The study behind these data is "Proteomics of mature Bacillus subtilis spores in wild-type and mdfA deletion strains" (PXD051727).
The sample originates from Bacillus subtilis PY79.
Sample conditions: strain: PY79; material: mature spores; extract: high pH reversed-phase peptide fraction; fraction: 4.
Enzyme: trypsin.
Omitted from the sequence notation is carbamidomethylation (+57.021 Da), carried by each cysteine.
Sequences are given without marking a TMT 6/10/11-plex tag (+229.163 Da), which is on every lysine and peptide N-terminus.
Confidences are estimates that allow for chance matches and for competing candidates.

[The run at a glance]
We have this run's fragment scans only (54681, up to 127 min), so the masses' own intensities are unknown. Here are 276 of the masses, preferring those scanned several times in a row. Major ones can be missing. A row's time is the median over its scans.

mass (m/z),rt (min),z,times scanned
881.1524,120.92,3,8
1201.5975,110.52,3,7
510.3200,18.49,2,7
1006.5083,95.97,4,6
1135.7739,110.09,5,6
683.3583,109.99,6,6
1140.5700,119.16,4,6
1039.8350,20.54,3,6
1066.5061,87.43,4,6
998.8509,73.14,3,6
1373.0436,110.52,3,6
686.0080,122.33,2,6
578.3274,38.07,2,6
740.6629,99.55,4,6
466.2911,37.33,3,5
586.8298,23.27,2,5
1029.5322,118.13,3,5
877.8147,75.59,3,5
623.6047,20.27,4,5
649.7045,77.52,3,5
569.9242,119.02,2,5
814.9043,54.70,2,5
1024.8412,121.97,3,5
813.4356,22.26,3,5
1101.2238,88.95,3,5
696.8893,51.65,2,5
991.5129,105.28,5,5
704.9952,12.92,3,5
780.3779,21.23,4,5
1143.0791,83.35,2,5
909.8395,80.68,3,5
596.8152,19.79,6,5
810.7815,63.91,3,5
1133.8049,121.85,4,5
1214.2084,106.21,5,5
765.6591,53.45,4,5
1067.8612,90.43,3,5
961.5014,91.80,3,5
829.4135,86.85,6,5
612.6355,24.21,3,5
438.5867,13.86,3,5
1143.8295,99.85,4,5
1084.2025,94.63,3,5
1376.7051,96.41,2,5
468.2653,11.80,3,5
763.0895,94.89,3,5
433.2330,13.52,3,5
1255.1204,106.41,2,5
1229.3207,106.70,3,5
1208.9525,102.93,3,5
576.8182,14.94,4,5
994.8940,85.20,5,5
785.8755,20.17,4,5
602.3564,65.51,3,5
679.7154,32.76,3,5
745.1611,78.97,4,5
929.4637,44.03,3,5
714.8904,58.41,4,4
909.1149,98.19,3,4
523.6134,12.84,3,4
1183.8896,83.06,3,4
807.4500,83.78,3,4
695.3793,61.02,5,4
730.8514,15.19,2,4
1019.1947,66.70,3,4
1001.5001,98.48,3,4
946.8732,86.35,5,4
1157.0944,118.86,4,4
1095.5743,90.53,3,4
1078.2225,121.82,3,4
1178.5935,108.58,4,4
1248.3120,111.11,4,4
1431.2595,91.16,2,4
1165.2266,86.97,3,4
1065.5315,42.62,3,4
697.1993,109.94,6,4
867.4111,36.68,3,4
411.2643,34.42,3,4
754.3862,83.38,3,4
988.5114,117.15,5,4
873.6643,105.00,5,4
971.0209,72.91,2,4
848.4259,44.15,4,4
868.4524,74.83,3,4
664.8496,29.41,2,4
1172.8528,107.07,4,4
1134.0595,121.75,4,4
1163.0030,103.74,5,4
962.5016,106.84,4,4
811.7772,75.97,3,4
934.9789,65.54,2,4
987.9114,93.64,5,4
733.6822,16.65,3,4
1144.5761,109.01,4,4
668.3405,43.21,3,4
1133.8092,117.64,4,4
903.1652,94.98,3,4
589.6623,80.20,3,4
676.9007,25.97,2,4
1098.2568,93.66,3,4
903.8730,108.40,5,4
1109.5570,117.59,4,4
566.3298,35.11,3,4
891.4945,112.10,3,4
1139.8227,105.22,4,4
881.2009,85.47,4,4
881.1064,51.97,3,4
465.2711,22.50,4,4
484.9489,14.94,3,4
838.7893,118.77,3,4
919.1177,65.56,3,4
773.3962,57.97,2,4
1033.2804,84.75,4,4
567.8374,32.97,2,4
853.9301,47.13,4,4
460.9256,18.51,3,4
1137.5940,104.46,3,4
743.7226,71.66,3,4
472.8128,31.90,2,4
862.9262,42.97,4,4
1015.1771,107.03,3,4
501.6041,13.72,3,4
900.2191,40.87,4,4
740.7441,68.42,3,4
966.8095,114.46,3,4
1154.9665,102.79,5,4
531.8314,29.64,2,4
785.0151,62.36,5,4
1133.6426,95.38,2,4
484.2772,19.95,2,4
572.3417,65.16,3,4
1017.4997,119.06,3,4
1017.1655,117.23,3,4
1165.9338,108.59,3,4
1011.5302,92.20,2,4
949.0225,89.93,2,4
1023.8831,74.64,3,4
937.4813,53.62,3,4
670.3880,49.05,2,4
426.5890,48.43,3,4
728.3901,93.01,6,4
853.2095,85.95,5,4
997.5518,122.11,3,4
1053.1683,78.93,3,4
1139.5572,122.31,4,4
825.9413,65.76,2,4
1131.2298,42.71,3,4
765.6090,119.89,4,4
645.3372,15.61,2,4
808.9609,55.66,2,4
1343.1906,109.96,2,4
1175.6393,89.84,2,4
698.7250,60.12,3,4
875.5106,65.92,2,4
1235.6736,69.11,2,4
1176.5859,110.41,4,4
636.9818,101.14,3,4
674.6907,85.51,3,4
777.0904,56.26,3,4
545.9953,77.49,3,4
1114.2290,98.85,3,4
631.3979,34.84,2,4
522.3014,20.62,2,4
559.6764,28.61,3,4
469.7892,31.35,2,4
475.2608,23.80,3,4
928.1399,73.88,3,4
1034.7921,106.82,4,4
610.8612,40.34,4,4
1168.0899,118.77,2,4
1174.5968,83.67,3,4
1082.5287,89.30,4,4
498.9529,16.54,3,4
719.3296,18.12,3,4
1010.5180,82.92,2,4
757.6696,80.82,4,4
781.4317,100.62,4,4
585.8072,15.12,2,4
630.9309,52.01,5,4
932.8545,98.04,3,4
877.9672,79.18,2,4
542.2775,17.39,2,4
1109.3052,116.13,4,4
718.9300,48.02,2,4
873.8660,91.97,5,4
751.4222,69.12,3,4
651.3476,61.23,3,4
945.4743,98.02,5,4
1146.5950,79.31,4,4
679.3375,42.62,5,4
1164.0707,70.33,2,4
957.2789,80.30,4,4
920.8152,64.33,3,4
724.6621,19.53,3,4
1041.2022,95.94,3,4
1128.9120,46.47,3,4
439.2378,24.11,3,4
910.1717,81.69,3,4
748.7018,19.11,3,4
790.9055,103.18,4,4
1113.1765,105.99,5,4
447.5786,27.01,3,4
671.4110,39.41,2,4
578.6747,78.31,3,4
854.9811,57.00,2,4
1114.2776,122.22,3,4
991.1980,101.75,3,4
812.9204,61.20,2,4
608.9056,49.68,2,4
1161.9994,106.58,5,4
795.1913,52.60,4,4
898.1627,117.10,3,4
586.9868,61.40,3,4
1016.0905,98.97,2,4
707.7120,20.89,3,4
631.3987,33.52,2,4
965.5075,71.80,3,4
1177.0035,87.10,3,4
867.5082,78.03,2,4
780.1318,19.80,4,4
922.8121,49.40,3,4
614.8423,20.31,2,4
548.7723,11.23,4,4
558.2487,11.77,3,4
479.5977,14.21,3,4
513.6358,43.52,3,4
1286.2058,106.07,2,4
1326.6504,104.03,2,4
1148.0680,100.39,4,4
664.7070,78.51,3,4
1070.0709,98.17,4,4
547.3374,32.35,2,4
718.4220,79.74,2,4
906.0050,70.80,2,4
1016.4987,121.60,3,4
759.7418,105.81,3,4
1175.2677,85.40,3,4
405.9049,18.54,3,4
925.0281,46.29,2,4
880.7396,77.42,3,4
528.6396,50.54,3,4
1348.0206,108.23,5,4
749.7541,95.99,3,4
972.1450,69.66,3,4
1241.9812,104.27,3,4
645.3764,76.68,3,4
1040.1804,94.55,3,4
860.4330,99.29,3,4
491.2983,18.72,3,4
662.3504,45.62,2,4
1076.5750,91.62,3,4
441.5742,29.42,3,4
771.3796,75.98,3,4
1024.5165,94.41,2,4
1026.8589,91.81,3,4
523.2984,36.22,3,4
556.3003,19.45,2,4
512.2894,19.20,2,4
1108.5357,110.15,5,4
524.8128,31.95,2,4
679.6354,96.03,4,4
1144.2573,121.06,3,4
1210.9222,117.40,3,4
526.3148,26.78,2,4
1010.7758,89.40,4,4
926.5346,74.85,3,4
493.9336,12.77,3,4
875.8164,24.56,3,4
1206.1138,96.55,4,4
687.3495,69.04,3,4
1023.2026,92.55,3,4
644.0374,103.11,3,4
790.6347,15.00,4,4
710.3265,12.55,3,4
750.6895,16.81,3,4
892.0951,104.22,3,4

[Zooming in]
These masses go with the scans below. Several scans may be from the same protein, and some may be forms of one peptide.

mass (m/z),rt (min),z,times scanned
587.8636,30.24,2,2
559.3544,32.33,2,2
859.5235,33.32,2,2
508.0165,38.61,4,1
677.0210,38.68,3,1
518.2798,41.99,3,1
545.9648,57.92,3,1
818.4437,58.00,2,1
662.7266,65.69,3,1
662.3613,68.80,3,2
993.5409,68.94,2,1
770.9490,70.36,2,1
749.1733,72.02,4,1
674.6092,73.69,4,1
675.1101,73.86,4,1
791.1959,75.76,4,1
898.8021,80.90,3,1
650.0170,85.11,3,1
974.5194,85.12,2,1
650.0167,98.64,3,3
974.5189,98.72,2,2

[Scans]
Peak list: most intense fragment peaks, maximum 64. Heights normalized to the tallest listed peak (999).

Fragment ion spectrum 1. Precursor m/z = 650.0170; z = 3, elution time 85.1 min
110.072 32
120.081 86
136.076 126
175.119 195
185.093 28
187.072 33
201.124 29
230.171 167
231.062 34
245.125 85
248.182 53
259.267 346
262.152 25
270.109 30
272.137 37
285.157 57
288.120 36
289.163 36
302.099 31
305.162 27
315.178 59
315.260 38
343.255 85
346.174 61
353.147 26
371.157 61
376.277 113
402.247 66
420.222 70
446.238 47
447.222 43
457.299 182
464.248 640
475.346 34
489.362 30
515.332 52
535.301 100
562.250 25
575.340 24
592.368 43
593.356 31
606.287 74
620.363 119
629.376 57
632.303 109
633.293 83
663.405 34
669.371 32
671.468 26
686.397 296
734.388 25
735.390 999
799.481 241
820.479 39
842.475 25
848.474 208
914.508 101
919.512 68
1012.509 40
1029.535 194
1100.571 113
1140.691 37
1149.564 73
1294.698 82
Match: INYDLAN[Deamidated]DLGNLLNR
Posterior probability: 0.99
Other candidates: none
Source protein: Methionine--tRNA ligase (metG, P37465)
Assigned peaks: 136.076: immonium Y, 175.119: y1, 187.072: int AN[Deamidated], 230.171: intact tag, 231.062: int N[Deamidated]D, 272.137: y2-NH3, 285.157: int LGN, 289.163: y2, 302.099: int AN[Deamidated]D, 315.260: a1, 343.255: b1, 402.247: y3, 457.299: b2, 515.332: y4, 592.368: a3, 620.363: b3, 629.376: y5, 669.371: y6-NH3, 686.397: y6, 735.390: b4, 799.481: y7, 820.479: a5, 848.474: b5, 914.508: y8, 919.512: b6, 1012.509: y9-NH3, 1029.535: y9, 1100.571: y10, 1149.564: b8

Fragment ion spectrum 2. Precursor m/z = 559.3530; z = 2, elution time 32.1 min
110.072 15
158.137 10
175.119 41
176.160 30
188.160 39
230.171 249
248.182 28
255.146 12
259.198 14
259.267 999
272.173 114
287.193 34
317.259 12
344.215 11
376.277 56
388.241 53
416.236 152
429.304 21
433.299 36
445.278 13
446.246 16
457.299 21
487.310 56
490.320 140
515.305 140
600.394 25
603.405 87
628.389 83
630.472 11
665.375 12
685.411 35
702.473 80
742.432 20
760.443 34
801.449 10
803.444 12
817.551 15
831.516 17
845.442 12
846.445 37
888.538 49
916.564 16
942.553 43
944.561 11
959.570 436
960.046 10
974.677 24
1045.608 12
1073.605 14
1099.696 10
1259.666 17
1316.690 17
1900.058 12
Match: GEVIGGK
Posterior probability: 0.99
Other candidates: none
Source protein: Methionine--tRNA ligase (metG, P37465)
Assigned peaks: 230.171: intact tag, 259.198: a1, 287.193: b1, 376.277: y1, 388.241: a2, 416.236: b2, 433.299: y2, 487.310: a3, 490.320: y3, 515.305: b3, 600.394: a4, 603.405: y4, 628.389: b4, 685.411: b5, 702.473: y5, 742.432: b6, 831.516: y6

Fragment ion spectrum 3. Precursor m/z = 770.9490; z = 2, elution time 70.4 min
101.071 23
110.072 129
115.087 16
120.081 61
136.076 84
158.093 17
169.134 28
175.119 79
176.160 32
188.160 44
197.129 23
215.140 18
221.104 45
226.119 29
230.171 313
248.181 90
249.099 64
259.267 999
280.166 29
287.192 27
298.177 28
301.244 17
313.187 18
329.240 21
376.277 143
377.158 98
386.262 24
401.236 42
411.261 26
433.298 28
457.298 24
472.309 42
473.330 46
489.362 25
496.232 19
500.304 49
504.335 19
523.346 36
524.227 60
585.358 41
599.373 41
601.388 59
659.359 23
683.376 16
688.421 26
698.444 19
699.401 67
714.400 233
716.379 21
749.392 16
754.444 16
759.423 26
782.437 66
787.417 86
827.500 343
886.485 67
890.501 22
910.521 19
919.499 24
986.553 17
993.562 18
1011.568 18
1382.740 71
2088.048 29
Match: GNVVDPVTLIER
Posterior probability: 0.99
Other candidates: none
Source protein: Methionine--tRNA ligase (metG, P37465)
Assigned peaks: 158.093: y1-NH3, 175.119: y1, 230.171: intact tag, 280.166: int PVT-H2O, 287.192: b1, 298.177: int PVT, 313.187: int NVV, 401.236: b2, 411.261: int PVTL, 472.309: a3, 500.304: b3, 599.373: b4, 714.400: b5, 827.500: y7, 910.521: b7, 993.562: b8-H2O, 1011.568: b8

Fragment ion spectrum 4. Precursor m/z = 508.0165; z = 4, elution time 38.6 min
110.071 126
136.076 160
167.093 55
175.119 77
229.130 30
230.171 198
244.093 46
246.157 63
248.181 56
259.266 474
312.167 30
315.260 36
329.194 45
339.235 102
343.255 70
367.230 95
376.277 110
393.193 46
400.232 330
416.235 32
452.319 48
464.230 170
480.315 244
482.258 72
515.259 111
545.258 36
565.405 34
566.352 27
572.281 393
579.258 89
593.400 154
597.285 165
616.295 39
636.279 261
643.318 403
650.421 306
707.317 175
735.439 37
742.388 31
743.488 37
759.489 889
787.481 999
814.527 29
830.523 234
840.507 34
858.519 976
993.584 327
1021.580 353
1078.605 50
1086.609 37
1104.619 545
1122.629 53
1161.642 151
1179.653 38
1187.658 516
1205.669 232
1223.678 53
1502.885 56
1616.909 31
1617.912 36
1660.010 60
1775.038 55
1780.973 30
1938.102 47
Match: LHIGHAYTTVAGDAM[Oxidation]AR
Posterior probability: 0.99
Other candidates: none
Source protein: Methionine--tRNA ligase (metG, P37465)
Assigned peaks: 110.071: immonium H, 136.076: immonium Y, 175.119: y1, 229.130: y2-NH3, 230.171: intact tag, 244.093: int AGD, 246.157: y2, 315.260: a1, 329.194: y3-CH4SO, 343.255: b1, 393.193: y3, 400.232: y4-CH4SO, 452.319: a2, 464.230: y4, 480.315: b2, 515.259: y5-CH4SO, 565.405: a3, 572.281: y6-CH4SO, 579.258: y5, 593.400: b3, 636.279: y6, 643.318: y7-CH4SO, 650.421: b4, 707.317: y7, 742.388: y8-CH4SO, 759.489: a5, 787.481: b5, 830.523: a6, 840.507: b6-H2O, 858.519: b6, 993.584: a7, 1021.580: b7, 1104.619: b8-H2O, 1122.629: b8, 1205.669: b9-H2O, 1223.678: b9

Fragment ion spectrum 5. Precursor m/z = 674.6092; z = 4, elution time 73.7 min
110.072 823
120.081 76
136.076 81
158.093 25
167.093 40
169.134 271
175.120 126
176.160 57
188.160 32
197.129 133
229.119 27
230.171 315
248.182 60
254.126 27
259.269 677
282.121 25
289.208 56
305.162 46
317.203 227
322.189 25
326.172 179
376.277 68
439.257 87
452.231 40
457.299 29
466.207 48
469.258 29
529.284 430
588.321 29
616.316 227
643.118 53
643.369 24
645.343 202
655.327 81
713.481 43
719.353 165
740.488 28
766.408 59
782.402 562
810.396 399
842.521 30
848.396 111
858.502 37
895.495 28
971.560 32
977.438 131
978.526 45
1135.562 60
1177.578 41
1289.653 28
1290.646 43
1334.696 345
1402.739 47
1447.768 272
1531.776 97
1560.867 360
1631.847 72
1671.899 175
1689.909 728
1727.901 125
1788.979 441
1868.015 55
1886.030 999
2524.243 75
Match: SPDSGHPVELIKEESYFFR
Posterior probability: 0.99
Other candidates: none
Source protein: Methionine--tRNA ligase (metG, P37465)
Assigned peaks: 110.072: immonium H, 120.081: immonium F, 136.076: immonium Y, 158.093: y1-NH3, 169.134: int PV-CO, 175.120: y1, 197.129: int PV, 229.119: int VE, 230.171: intact tag, 282.121: int SGH, 289.208: a1, 305.162: y2-NH3, 317.203: b1, 322.189: y2, 326.172: int PVE, 439.257: int PVEL, 452.231: y3-NH3, 469.258: y3, 529.284: b3, 588.321: a4, 616.316: b4, 655.327: b5-H2O, 713.481: int ELIK, 719.353: y5, 782.402: a6, 810.396: b6, 848.396: y6, 977.438: y7, 1135.562: b9, 1334.696: y8, 1560.867: y10, 1671.899: y11-H2O, 1689.909: y11, 1788.979: y12, 1868.015: y13-H2O, 1886.030: y13

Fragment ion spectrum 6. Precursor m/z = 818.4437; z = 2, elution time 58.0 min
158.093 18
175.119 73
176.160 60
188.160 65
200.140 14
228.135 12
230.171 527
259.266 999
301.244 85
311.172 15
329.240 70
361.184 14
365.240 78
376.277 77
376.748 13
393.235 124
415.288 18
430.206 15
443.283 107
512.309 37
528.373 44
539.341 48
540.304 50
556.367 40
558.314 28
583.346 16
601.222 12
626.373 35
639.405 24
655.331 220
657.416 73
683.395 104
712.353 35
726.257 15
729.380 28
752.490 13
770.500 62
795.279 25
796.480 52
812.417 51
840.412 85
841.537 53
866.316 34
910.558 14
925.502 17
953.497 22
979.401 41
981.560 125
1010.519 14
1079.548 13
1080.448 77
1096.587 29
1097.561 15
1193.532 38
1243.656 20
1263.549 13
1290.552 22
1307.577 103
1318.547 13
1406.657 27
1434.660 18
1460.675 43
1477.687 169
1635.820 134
Match: YFDGQIGSYK
Posterior probability: 0.99
Other candidates: none
Source protein: Methionine--tRNA ligase (metG, P37465)
Assigned peaks: 230.171: intact tag, 365.240: a1, 376.277: y1, 393.235: b1, 512.309: a2, 539.341: y2, 540.304: b2, 626.373: y3, 655.331: b3, 683.395: y4, 712.353: b4, 796.480: y5, 812.417: a5, 840.412: b5, 925.502: a6, 953.497: b6, 981.560: y7, 1010.519: b7, 1079.548: b8-H2O, 1096.587: y8, 1243.656: y9

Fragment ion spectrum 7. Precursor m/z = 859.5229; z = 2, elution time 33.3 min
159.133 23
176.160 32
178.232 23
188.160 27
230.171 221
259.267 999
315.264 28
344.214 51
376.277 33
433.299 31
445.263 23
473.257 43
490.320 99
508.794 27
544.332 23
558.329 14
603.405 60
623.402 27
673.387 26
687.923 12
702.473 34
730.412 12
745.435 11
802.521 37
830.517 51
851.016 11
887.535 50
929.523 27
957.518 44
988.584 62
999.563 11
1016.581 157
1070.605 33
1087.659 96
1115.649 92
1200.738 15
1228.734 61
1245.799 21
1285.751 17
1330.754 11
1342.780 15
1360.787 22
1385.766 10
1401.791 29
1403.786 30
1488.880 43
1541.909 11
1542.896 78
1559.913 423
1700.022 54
Against scan 2, this peptide measures about 600.34 Da heavier. Shared peaks include scan 2's y1, y2, y3, y4 and y5. Moved by the same mass: that scan's b1 to 887.535 (b4 here), b2 to 1016.581 (b5 here), b3 to 1115.649 (b6 here), b4 to 1228.734 (b7 here), b5 to 1285.751 (b8 here).
Match: NEKGEVIGGK
Posterior probability: 0.99
Other candidates: none
Source protein: Methionine--tRNA ligase (metG, P37465)
Assigned peaks: 230.171: intact tag, 344.214: b1, 376.277: y1, 433.299: y2, 445.263: a2, 473.257: b2, 490.320: y3, 508.794: b5^2, 544.332: int EKG, 558.329: b6^2, 603.405: y4, 623.402: y8^2, 687.923: y9^2, 702.473: y5, 802.521: a3, 830.517: b3, 851.016: prec-NH3^2, 887.535: b4, 988.584: a5, 999.563: b5-NH3, 1016.581: b5, 1087.659: a6, 1115.649: b6, 1200.738: a7, 1228.734: b7, 1245.799: y8, 1285.751: b8, 1342.780: b9

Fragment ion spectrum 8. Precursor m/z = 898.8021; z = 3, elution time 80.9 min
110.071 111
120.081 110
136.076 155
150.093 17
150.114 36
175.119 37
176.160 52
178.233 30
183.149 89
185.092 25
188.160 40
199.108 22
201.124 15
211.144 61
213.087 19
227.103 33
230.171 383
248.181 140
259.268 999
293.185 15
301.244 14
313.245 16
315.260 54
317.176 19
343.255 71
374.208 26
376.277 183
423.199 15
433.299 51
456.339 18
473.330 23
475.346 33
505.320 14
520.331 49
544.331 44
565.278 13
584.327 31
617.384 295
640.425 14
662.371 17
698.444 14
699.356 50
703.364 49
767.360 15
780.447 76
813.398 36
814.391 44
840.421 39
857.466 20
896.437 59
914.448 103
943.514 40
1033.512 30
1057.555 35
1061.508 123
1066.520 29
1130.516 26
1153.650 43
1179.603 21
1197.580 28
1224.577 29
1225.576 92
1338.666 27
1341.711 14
Match: PQEN[Deamidated]NTFYITTPIYYPSGK via the M+2 peak
Posterior probability: 0.85
Other candidates: other [0.15]
Source protein: Methionine--tRNA ligase (metG, P37465)
Assigned peaks: 120.081: immonium F, 136.076: immonium Y, 230.171: intact tag, 374.208: int PIY, 376.277: y1, 433.299: y2, 520.331: y3, 584.327: b3, 617.384: y4, 699.356: b4, 780.447: y5, 813.398: b5, 896.437: b6-H2O, 914.448: b6, 943.514: y6, 1061.508: b7, 1153.650: y8, 1224.577: b8, 1225.576: b8 iso1

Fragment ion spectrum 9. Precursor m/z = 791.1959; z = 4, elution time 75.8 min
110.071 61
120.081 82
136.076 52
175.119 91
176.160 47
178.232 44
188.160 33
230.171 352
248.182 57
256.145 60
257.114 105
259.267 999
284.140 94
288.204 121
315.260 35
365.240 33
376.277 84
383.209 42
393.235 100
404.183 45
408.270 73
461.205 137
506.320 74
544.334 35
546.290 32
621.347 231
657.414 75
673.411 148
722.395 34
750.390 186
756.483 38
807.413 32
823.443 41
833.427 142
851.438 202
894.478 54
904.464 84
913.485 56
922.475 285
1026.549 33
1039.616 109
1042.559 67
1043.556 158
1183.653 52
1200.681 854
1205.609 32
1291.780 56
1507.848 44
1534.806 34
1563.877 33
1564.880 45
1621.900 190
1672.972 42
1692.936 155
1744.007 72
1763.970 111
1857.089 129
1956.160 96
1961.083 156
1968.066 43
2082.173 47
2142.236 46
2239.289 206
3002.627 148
Match: YIDETAPWVLAKDPAKEEELR via the M+1 peak
Posterior probability: 0.99
Other candidates: none
Source protein: Methionine--tRNA ligase (metG, P37465)
Assigned peaks: 136.076: immonium Y, 175.119: y1, 230.171: intact tag, 256.145: int PW-CO, 284.140: int PW, 288.204: y2, 365.240: a1, 383.209: int PWV, 393.235: b1, 506.320: b2, 544.334: int AKD, 546.290: y4, 621.347: b3, 657.414: int LAKD, 722.395: a4, 750.390: b4, 823.443: a5, 833.427: b5-H2O, 851.438: b5, 894.478: a6, 904.464: b6-H2O, 913.485: int PAKEEE, 922.475: b6, 1183.653: y8-NH3, 1200.681: y8, 1205.609: b8, 1672.972: y10, 1744.007: y11, 1857.089: y12, 1956.160: y13, 1961.083: b13, 2142.236: y14, 2239.289: y15

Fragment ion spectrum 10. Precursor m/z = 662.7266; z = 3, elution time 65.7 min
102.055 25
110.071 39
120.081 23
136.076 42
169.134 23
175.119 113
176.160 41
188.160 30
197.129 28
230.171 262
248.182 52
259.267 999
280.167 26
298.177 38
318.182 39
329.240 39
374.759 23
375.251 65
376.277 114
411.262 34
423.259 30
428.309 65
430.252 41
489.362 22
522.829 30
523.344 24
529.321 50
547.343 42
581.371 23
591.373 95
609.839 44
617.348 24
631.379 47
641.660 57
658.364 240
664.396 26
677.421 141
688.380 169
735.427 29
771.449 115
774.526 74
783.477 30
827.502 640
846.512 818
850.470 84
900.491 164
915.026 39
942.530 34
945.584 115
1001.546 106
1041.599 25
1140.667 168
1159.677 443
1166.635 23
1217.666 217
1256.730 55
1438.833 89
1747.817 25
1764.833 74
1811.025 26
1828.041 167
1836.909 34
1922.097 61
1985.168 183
Against scan 3, this peptide measures about 445.27 Da heavier. Recurring here: that scan's y1 and y7. Shifted by that mass: that scan's b2 to 846.512 (b4 here), b3 to 945.584 (b5 here), b5 to 1159.677 (b7 here).
Match: SKGN[Deamidated]VVDPVTLIER
Posterior probability: 0.95
Other candidates: none
Source protein: Methionine--tRNA ligase (metG, P37465)
Assigned peaks: 102.055: immonium E, 175.119: y1, 230.171: intact tag, 280.167: int PVT-H2O, 298.177: int PVT, 411.262: int PVTL, 522.829: b6^2, 631.379: y5, 827.502: y7, 846.512: b4, 942.530: y8, 945.584: b5, 1041.599: y9, 1140.667: y10, 1159.677: b7, 1256.730: b8, 1438.833: b10-H2O

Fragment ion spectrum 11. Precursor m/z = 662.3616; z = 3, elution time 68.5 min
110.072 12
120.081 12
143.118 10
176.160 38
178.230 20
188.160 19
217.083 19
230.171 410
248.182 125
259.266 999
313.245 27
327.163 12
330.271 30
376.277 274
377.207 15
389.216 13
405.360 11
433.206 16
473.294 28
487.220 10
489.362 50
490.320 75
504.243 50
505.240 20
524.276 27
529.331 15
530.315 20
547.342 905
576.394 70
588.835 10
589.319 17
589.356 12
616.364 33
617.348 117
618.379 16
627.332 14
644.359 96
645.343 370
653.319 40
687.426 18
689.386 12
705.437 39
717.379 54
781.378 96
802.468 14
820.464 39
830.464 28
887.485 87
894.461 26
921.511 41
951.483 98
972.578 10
Match: M[Oxidation]FEQLGITDESLK
Posterior probability: 0.99
Other candidates: none
Source protein: Methionine--tRNA ligase (metG, P37465)
Assigned peaks: 120.081: immonium F, 230.171: intact tag, 376.277: y1, 377.207: b1, 489.362: y2, 524.276: b2, 576.394: y3, 589.319: b3-CH4SO, 653.319: b3, 687.426: y4-H2O, 705.437: y4, 717.379: b4-CH4SO, 781.378: b4, 820.464: y5, 830.464: b5-CH4SO, 887.485: b6-CH4SO, 894.461: b5, 921.511: y6, 951.483: b6

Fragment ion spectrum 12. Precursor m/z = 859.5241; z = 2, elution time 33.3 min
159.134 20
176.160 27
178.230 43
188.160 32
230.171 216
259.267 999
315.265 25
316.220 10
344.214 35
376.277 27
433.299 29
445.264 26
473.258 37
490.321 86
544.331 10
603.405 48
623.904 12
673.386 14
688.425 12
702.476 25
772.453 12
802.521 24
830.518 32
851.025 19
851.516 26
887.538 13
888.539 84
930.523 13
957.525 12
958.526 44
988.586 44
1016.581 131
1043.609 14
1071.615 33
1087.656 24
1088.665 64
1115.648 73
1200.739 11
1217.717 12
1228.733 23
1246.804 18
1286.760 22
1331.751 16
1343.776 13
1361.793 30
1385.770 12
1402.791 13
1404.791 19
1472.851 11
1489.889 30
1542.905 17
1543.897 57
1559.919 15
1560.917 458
The same precursor as scan 7 and at about the same time. The peaks in common include scan 7's b5, b6, b7, y1, y2, y3, y4 and y5.
Match: NEKGEVIGGK
Posterior probability: 0.99
Other candidates: none
Source protein: Methionine--tRNA ligase (metG, P37465)
Assigned peaks: 230.171: intact tag, 316.220: a1, 344.214: b1, 376.277: y1, 433.299: y2, 445.264: a2, 473.258: b2, 490.321: y3, 544.331: int EKG, 603.405: y4, 702.476: y5, 802.521: a3, 830.518: b3, 887.538: b4, 888.539: y7, 988.586: a5, 1016.581: b5, 1087.656: a6, 1115.648: b6, 1200.739: a7, 1228.733: b7

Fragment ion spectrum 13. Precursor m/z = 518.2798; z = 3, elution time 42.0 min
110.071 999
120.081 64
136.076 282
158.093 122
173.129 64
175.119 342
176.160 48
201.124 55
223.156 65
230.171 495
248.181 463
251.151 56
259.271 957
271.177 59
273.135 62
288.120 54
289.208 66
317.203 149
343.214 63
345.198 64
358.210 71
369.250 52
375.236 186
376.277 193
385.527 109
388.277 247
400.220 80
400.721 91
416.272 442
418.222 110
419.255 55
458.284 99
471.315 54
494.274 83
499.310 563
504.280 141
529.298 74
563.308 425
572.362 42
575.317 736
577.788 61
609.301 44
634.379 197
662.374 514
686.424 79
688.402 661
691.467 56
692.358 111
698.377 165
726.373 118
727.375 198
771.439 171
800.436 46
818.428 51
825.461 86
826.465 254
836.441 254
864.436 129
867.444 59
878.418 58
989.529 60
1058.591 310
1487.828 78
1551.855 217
Match: SVM[Oxidation]YHLAESLR via the M+2 peak
Posterior probability: 0.99
Other candidates: none
Source protein: Methionine--tRNA ligase (metG, P37465)
Assigned peaks: 110.071: immonium H, 136.076: immonium Y, 158.093: y1-NH3, 173.129: int SL-CO, 175.119: y1, 201.124: int SL, 223.156: int HL-CO, 230.171: intact tag, 251.151: int HL, 271.177: y2-NH3, 288.120: int AES, 289.208: a1, 317.203: b1, 358.210: y3-NH3, 375.236: y3, 388.277: a2, 416.272: b2, 499.310: b3-CH4SO, 504.280: y4, 563.308: b3, 575.317: y5, 609.301: y10-NH3^2, 662.374: b4-CH4SO, 688.402: y6, 698.377: a4, 726.373: b4, 727.375: b4 iso1, 825.461: y7, 826.465: y7 iso1

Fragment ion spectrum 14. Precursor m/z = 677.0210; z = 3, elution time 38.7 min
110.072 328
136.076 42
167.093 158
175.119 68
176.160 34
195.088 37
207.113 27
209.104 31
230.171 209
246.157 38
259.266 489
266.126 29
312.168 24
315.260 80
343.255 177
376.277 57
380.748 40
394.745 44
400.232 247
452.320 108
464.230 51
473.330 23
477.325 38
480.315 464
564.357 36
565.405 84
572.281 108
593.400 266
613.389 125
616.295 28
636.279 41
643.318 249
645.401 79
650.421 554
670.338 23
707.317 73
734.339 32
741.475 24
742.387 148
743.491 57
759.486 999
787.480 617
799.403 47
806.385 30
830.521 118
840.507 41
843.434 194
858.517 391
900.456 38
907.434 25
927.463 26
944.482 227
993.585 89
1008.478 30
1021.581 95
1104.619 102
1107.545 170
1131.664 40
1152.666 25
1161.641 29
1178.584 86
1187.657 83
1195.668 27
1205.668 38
Same neutral mass as scan 4, in a different charge state and at about the same time. Recurring here: that scan's b5, b6, b7, y1, y2, y4, y6 and y7.
Match: LHIGHAYTTVAGDAM[Oxidation]AR
Posterior probability: 0.99
Other candidates: none
Source protein: Methionine--tRNA ligase (metG, P37465)
Assigned peaks: 110.072: immonium H, 136.076: immonium Y, 167.093: int GH-CO, 175.119: y1, 195.088: int GH, 209.104: int HA, 230.171: intact tag, 246.157: y2, 266.126: int GHA, 315.260: a1, 343.255: b1, 400.232: y4-CH4SO, 452.320: a2, 464.230: y4, 480.315: b2, 565.405: a3, 572.281: y6-CH4SO, 593.400: b3, 636.279: y6, 643.318: y7-CH4SO, 650.421: b4, 707.317: y7, 742.387: y8-CH4SO, 759.486: a5, 787.480: b5, 806.385: y8, 830.521: a6, 840.507: b6-H2O, 843.434: y9-CH4SO, 858.517: b6, 907.434: y9, 944.482: y10-CH4SO, 993.585: a7, 1008.478: y10, 1021.581: b7, 1104.619: b8-H2O, 1107.545: y11-CH4SO, 1178.584: y12-CH4SO, 1205.668: b9-H2O

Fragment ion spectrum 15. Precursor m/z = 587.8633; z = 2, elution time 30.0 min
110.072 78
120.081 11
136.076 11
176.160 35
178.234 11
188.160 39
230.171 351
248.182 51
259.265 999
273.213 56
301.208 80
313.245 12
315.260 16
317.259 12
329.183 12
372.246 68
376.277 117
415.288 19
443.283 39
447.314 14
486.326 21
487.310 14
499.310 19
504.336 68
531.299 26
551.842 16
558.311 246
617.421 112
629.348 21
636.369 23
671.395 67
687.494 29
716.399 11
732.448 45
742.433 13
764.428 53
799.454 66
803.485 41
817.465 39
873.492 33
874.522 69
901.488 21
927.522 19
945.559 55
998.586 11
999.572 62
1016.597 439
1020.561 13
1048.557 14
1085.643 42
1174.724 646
Match: AAADIQK
Posterior probability: 0.99
Other candidates: none
Source protein: Methionine--tRNA ligase (metG, P37465)
Assigned peaks: 230.171: intact tag, 273.213: a1, 301.208: b1, 372.246: b2, 376.277: y1, 415.288: a3, 443.283: b3, 486.326: y2-H2O, 487.310: y2-NH3, 504.336: y2, 558.311: b4, 617.421: y3, 671.395: b5, 732.448: y4, 799.454: b6, 803.485: y5, 874.522: y6, 1174.724: prec

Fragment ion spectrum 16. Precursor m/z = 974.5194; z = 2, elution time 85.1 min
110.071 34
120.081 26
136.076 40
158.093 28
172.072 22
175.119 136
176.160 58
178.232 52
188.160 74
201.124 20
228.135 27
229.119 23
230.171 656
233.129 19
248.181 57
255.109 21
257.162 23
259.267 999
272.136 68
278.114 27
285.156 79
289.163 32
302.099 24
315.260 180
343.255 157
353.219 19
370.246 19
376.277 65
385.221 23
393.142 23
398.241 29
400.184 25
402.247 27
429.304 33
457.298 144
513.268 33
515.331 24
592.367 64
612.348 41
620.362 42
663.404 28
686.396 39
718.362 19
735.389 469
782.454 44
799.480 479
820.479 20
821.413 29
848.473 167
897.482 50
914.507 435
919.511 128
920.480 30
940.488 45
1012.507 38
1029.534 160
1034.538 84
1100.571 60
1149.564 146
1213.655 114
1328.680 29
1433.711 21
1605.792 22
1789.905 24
Same neutral mass as scan 1, in a different charge state and at about the same time. The peaks in common include that scan's y2, y3, y4, y6, y7, y8, y9 and y10.
Match: INYDLAN[Deamidated]DLGNLLNR
Posterior probability: 0.99
Other candidates: none
Source protein: Methionine--tRNA ligase (metG, P37465)
Assigned peaks: 136.076: immonium Y, 158.093: y1-NH3, 172.072: int GN, 175.119: y1, 201.124: int DL-CO, 228.135: int NL, 229.119: int DL, 230.171: intact tag, 272.136: y2-NH3, 278.114: int NY, 285.156: int LGN, 289.163: y2, 302.099: int AN[Deamidated]D, 315.260: a1, 343.255: b1, 385.221: y3-NH3, 393.142: int NYD, 398.241: int LGNL, 400.184: int DLGN, 402.247: y3, 429.304: a2, 457.298: b2, 515.331: y4, 592.367: a3, 612.348: y5-NH3, 620.362: b3, 686.396: y6, 718.362: b4-NH3, 735.389: b4, 782.454: y7-NH3, 799.480: y7, 820.479: a5, 848.473: b5, 897.482: y8-NH3, 914.507: y8, 919.511: b6, 1012.507: y9-NH3, 1029.534: y9, 1034.538: b7, 1100.571: y10, 1149.564: b8, 1213.655: y11, 1328.680: y12, 1433.711: b11, 1605.792: y14

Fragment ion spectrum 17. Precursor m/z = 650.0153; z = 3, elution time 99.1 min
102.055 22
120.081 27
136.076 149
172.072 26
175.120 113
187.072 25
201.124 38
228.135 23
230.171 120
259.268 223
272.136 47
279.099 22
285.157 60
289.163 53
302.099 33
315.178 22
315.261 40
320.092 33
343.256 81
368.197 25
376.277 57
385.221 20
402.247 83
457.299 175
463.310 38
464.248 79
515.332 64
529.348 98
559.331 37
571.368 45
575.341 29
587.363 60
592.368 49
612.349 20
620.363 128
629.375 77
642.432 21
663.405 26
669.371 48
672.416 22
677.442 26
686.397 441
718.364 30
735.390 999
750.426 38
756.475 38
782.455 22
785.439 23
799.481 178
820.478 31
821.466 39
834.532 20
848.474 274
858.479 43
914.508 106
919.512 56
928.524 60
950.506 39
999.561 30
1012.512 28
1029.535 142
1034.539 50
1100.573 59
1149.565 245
The same neutral mass as scan 16, at another charge, but 14 min later. Shared peaks include scan 16's y2, y3, y4, y6, y7, y8, y9 and y10.
Match: INYDLAN[Deamidated]DLGNLLNR
Posterior probability: 0.99
Other candidates: none
Source protein: Methionine--tRNA ligase (metG, P37465)
Assigned peaks: 136.076: immonium Y, 172.072: int GN, 175.120: y1, 187.072: int AN[Deamidated], 228.135: int NL, 230.171: intact tag, 272.136: y2-NH3, 279.099: int YD, 285.157: int LGN, 289.163: y2, 302.099: int AN[Deamidated]D, 315.261: a1, 343.256: b1, 385.221: y3-NH3, 402.247: y3, 457.299: b2, 515.332: y4, 592.368: a3, 612.349: y5-NH3, 620.363: b3, 629.375: y5, 669.371: y6-NH3, 686.397: y6, 718.364: b4-NH3, 735.390: b4, 782.455: y7-NH3, 799.481: y7, 820.478: a5, 848.474: b5, 914.508: y8, 919.512: b6, 1012.512: y9-NH3, 1029.535: y9, 1034.539: b7, 1100.573: y10, 1149.565: b8

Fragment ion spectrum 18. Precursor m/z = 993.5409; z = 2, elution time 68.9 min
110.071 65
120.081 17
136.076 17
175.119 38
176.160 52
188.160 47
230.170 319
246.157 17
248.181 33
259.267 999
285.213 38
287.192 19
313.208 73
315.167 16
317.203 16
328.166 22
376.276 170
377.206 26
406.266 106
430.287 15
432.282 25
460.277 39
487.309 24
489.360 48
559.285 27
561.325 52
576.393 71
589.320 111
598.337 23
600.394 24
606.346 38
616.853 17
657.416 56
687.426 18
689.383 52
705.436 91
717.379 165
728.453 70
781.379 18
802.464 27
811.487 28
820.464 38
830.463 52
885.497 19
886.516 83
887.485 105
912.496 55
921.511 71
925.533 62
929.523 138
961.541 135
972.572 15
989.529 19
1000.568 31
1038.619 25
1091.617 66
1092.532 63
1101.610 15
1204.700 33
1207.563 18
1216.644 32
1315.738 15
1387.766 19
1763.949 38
Match: M[Oxidation]FEQLGITDESLK via the M+1 peak
Posterior probability: 0.99
Other candidates: none
Source protein: Methionine--tRNA ligase (metG, P37465)
Assigned peaks: 120.081: immonium F, 230.170: intact tag, 376.276: y1, 377.206: b1, 460.277: b2-CH4SO, 489.360: y2, 576.393: y3, 589.320: b3-CH4SO, 687.426: y4-H2O, 705.436: y4, 717.379: b4-CH4SO, 781.379: b4, 820.464: y5, 830.463: b5-CH4SO, 887.485: b6-CH4SO, 921.511: y6, 1000.568: b7-CH4SO, 1091.617: y8, 1101.610: b8-CH4SO, 1204.700: y9, 1216.644: b9-CH4SO, 1315.738: y10-NH3

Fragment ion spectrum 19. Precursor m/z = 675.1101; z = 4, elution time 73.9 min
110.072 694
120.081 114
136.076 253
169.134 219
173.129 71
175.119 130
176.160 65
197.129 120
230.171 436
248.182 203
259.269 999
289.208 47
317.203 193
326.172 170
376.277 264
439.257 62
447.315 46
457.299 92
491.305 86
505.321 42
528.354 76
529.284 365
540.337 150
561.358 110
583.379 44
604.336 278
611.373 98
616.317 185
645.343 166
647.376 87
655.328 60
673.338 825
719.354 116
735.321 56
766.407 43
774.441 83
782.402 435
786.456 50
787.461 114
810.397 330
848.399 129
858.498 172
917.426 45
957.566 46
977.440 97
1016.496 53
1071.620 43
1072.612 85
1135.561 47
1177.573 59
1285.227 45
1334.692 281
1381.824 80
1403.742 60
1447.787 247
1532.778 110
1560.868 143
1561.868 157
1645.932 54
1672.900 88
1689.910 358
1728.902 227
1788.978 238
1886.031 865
Match: SPDSGHPVELIKEESYFFR via the M+2 peak
Posterior probability: 0.99
Other candidates: none
Source protein: Methionine--tRNA ligase (metG, P37465)
Assigned peaks: 110.072: immonium H, 120.081: immonium F, 136.076: immonium Y, 169.134: int PV-CO, 175.119: y1, 197.129: int PV, 230.171: intact tag, 289.208: a1, 317.203: b1, 326.172: int PVE, 439.257: int PVEL, 529.284: b3, 616.317: b4, 645.343: a5, 655.328: b5-H2O, 673.338: b5, 719.354: y5, 782.402: a6, 810.397: b6, 848.399: y6, 977.440: y7, 1135.561: b9, 1334.692: y8, 1447.787: y9, 1560.868: y10, 1561.868: y10 iso1, 1689.910: y11, 1788.978: y12, 1886.031: y13

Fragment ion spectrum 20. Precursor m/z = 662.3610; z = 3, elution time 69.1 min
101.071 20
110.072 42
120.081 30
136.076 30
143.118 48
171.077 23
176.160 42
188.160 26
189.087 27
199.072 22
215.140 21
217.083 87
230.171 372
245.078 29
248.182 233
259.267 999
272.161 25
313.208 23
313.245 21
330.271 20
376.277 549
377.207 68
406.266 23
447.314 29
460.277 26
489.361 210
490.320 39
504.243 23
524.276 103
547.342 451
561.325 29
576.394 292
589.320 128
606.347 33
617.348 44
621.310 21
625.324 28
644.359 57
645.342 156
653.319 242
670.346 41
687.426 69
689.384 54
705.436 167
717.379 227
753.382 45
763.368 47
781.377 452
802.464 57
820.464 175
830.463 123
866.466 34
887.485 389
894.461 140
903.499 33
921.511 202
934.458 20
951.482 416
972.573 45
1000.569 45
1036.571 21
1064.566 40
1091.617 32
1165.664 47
Same precursor as scan 11. Shared peaks include that scan's b5, b6, y1, y2, y3, y4, y5 and y6.
Match: M[Oxidation]FEQLGITDESLK
Posterior probability: 0.99
Other candidates: none
Source protein: Methionine--tRNA ligase (metG, P37465)
Assigned peaks: 101.071: immonium Q, 120.081: immonium F, 189.087: int TD-CO, 199.072: int TD-H2O, 215.140: int IT, 217.083: int TD, 230.171: intact tag, 245.078: int DE, 272.161: int GIT, 376.277: y1, 377.207: b1, 460.277: b2-CH4SO, 489.361: y2, 524.276: b2, 576.394: y3, 589.320: b3-CH4SO, 625.324: a3, 653.319: b3, 687.426: y4-H2O, 705.436: y4, 717.379: b4-CH4SO, 753.382: a4, 763.368: b4-H2O, 781.377: b4, 820.464: y5, 830.463: b5-CH4SO, 866.466: a5, 887.485: b6-CH4SO, 894.461: b5, 903.499: y6-H2O, 921.511: y6, 934.458: b6-NH3, 951.482: b6, 1000.569: b7-CH4SO, 1036.571: a7, 1064.566: b7, 1091.617: y8

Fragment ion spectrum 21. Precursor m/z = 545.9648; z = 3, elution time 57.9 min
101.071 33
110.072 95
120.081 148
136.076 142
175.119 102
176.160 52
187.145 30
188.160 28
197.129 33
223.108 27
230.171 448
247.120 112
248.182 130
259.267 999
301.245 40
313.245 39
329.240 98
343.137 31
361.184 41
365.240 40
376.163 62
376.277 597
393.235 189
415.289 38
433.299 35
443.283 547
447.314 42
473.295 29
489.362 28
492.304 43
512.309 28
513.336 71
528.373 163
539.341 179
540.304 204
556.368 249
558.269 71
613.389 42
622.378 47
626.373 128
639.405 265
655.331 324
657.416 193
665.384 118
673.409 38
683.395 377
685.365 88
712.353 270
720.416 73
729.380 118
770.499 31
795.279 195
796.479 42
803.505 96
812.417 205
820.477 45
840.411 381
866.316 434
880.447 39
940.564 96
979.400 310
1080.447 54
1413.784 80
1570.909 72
Same neutral mass as scan 6, at another charge and at about the same time. The peaks in common include that scan's b3, b4, b5, y1, y2, y3, y4 and y5.
Match: YFDGQIGSYK
Posterior probability: 0.99
Other candidates: none
Source protein: Methionine--tRNA ligase (metG, P37465)
Assigned peaks: 101.071: immonium Q, 120.081: immonium F, 136.076: immonium Y, 230.171: intact tag, 365.240: a1, 376.277: y1, 393.235: b1, 512.309: a2, 539.341: y2, 540.304: b2, 626.373: y3, 655.331: b3, 665.384: y4-H2O, 683.395: y4, 712.353: b4, 796.479: y5, 812.417: a5, 840.411: b5

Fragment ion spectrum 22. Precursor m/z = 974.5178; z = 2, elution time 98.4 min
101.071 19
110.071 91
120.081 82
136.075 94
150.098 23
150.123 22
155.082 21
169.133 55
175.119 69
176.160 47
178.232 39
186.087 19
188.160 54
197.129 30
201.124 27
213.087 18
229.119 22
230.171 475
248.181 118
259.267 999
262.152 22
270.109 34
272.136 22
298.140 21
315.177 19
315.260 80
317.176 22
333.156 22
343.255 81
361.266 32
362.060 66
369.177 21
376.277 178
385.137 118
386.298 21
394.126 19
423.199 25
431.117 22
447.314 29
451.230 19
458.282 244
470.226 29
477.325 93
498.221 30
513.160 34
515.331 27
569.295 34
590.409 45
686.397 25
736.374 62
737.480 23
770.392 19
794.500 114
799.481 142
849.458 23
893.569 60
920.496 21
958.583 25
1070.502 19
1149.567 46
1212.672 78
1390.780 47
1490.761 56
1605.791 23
The same neutral mass as scan 17, in a different charge state. A modification may sit on another residue here, which would move the fragments between the two sites. The peaks in common include scan 17's b1, b8, y1, y4, y6 and y7.
Match: IN[Deamidated]YDLANDLGNLLNR
Posterior probability: 0.99
Other candidates: none
Source protein: Methionine--tRNA ligase (metG, P37465)
Assigned peaks: 136.075: immonium Y, 175.119: y1, 230.171: intact tag, 272.136: y2-NH3, 315.260: a1, 343.255: b1, 394.126: int N[Deamidated]YD, 458.282: b2, 515.331: y4, 686.397: y6, 736.374: b4, 799.481: y7, 849.458: b5, 920.496: b6, 1149.567: b8, 1212.672: y11, 1490.761: y13, 1605.791: y14

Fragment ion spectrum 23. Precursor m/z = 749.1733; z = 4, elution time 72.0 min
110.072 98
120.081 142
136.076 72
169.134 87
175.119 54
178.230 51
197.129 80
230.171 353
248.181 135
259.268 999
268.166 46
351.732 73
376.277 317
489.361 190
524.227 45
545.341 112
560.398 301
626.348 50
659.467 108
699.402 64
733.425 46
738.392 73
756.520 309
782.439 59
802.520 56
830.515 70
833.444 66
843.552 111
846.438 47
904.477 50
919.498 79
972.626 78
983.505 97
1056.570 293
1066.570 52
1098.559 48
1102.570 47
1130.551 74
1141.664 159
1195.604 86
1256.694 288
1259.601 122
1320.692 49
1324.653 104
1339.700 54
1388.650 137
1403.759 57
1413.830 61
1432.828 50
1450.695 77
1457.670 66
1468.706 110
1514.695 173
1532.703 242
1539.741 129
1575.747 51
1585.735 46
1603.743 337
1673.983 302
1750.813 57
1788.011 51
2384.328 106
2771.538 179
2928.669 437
Match: KNEM[Oxidation]IN[Deamidated]N[Deamidated]FIKPGLEDLAVSR
Posterior probability: 0.20
Other candidates: KNEM[Oxidation]IN[Deamidated]NFIKPGLEDLAVSR via the M+1 peak [0.10]; KNEM[Oxidation]INN[Deamidated]FIKPGLEDLAVSR via the M+1 peak [0.10]; KN[Deamidated]EM[Oxidation]INN[Deamidated]FIKPGLEDLAVSR [0.10]; other [0.50]
Source protein: Methionine--tRNA ligase (metG, P37465), if the peptide is right
Assigned peaks for the first candidate: 120.081: immonium F, 175.119: y1, 230.171: intact tag, 545.341: y5, 802.520: a3, 830.515: b3, 1056.570: y10, 1141.664: b6-CH4SO, 1195.604: y19-NH3^2, 1256.694: b7-CH4SO, 1320.692: b7, 1403.759: b8-CH4SO, 1413.830: y11, 1673.983: y13

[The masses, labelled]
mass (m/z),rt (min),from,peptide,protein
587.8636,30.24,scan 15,AAADIQK,metG
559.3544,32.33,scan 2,GEVIGGK,metG
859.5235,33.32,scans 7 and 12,NEKGEVIGGK,metG
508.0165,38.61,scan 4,LHIGHAYTTVAGDAM[Oxidation]AR,metG
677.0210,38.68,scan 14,LHIGHAYTTVAGDAM[Oxidation]AR,metG
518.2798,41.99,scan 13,SVM[Oxidation]YHLAESLR via the M+2 peak,metG
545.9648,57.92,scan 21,YFDGQIGSYK,metG
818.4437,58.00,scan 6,YFDGQIGSYK,metG
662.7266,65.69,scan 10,SKGN[Deamidated]VVDPVTLIER,metG
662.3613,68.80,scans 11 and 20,M[Oxidation]FEQLGITDESLK,metG
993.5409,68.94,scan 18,M[Oxidation]FEQLGITDESLK via the M+1 peak,metG
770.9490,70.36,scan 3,GNVVDPVTLIER,metG
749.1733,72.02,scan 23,KNEM[Oxidation]IN[Deamidated]N[Deamidated]FIKPGLEDLAVSR (only a guess),"metG, if the peptide is right"
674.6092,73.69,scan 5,SPDSGHPVELIKEESYFFR,metG
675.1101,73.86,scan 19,SPDSGHPVELIKEESYFFR via the M+2 peak,metG
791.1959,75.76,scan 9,YIDETAPWVLAKDPAKEEELR via the M+1 peak,metG
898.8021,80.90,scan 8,PQEN[Deamidated]NTFYITTPIYYPSGK via the M+2 peak,metG
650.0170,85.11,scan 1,INYDLAN[Deamidated]DLGNLLNR,metG
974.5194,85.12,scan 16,INYDLAN[Deamidated]DLGNLLNR,metG
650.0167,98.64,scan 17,INYDLAN[Deamidated]DLGNLLNR,metG
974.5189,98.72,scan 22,IN[Deamidated]YDLANDLGNLLNR,metG

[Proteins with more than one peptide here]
- Scans 1, 2, 3, 4, 5, 6, 7, 8, 9, 10, 11, 12, 13, 14, 15, 16, 17, 18, 19, 20, 21 and 22: 13 peptides of Methionine--tRNA ligase (metG, P37465). These scans cover residues 2-37, 77-83, 148-176, 315-328, 359-373, 381-390, 437-468 and 485-497 of its 664 residues. Scan 23 may belong here too.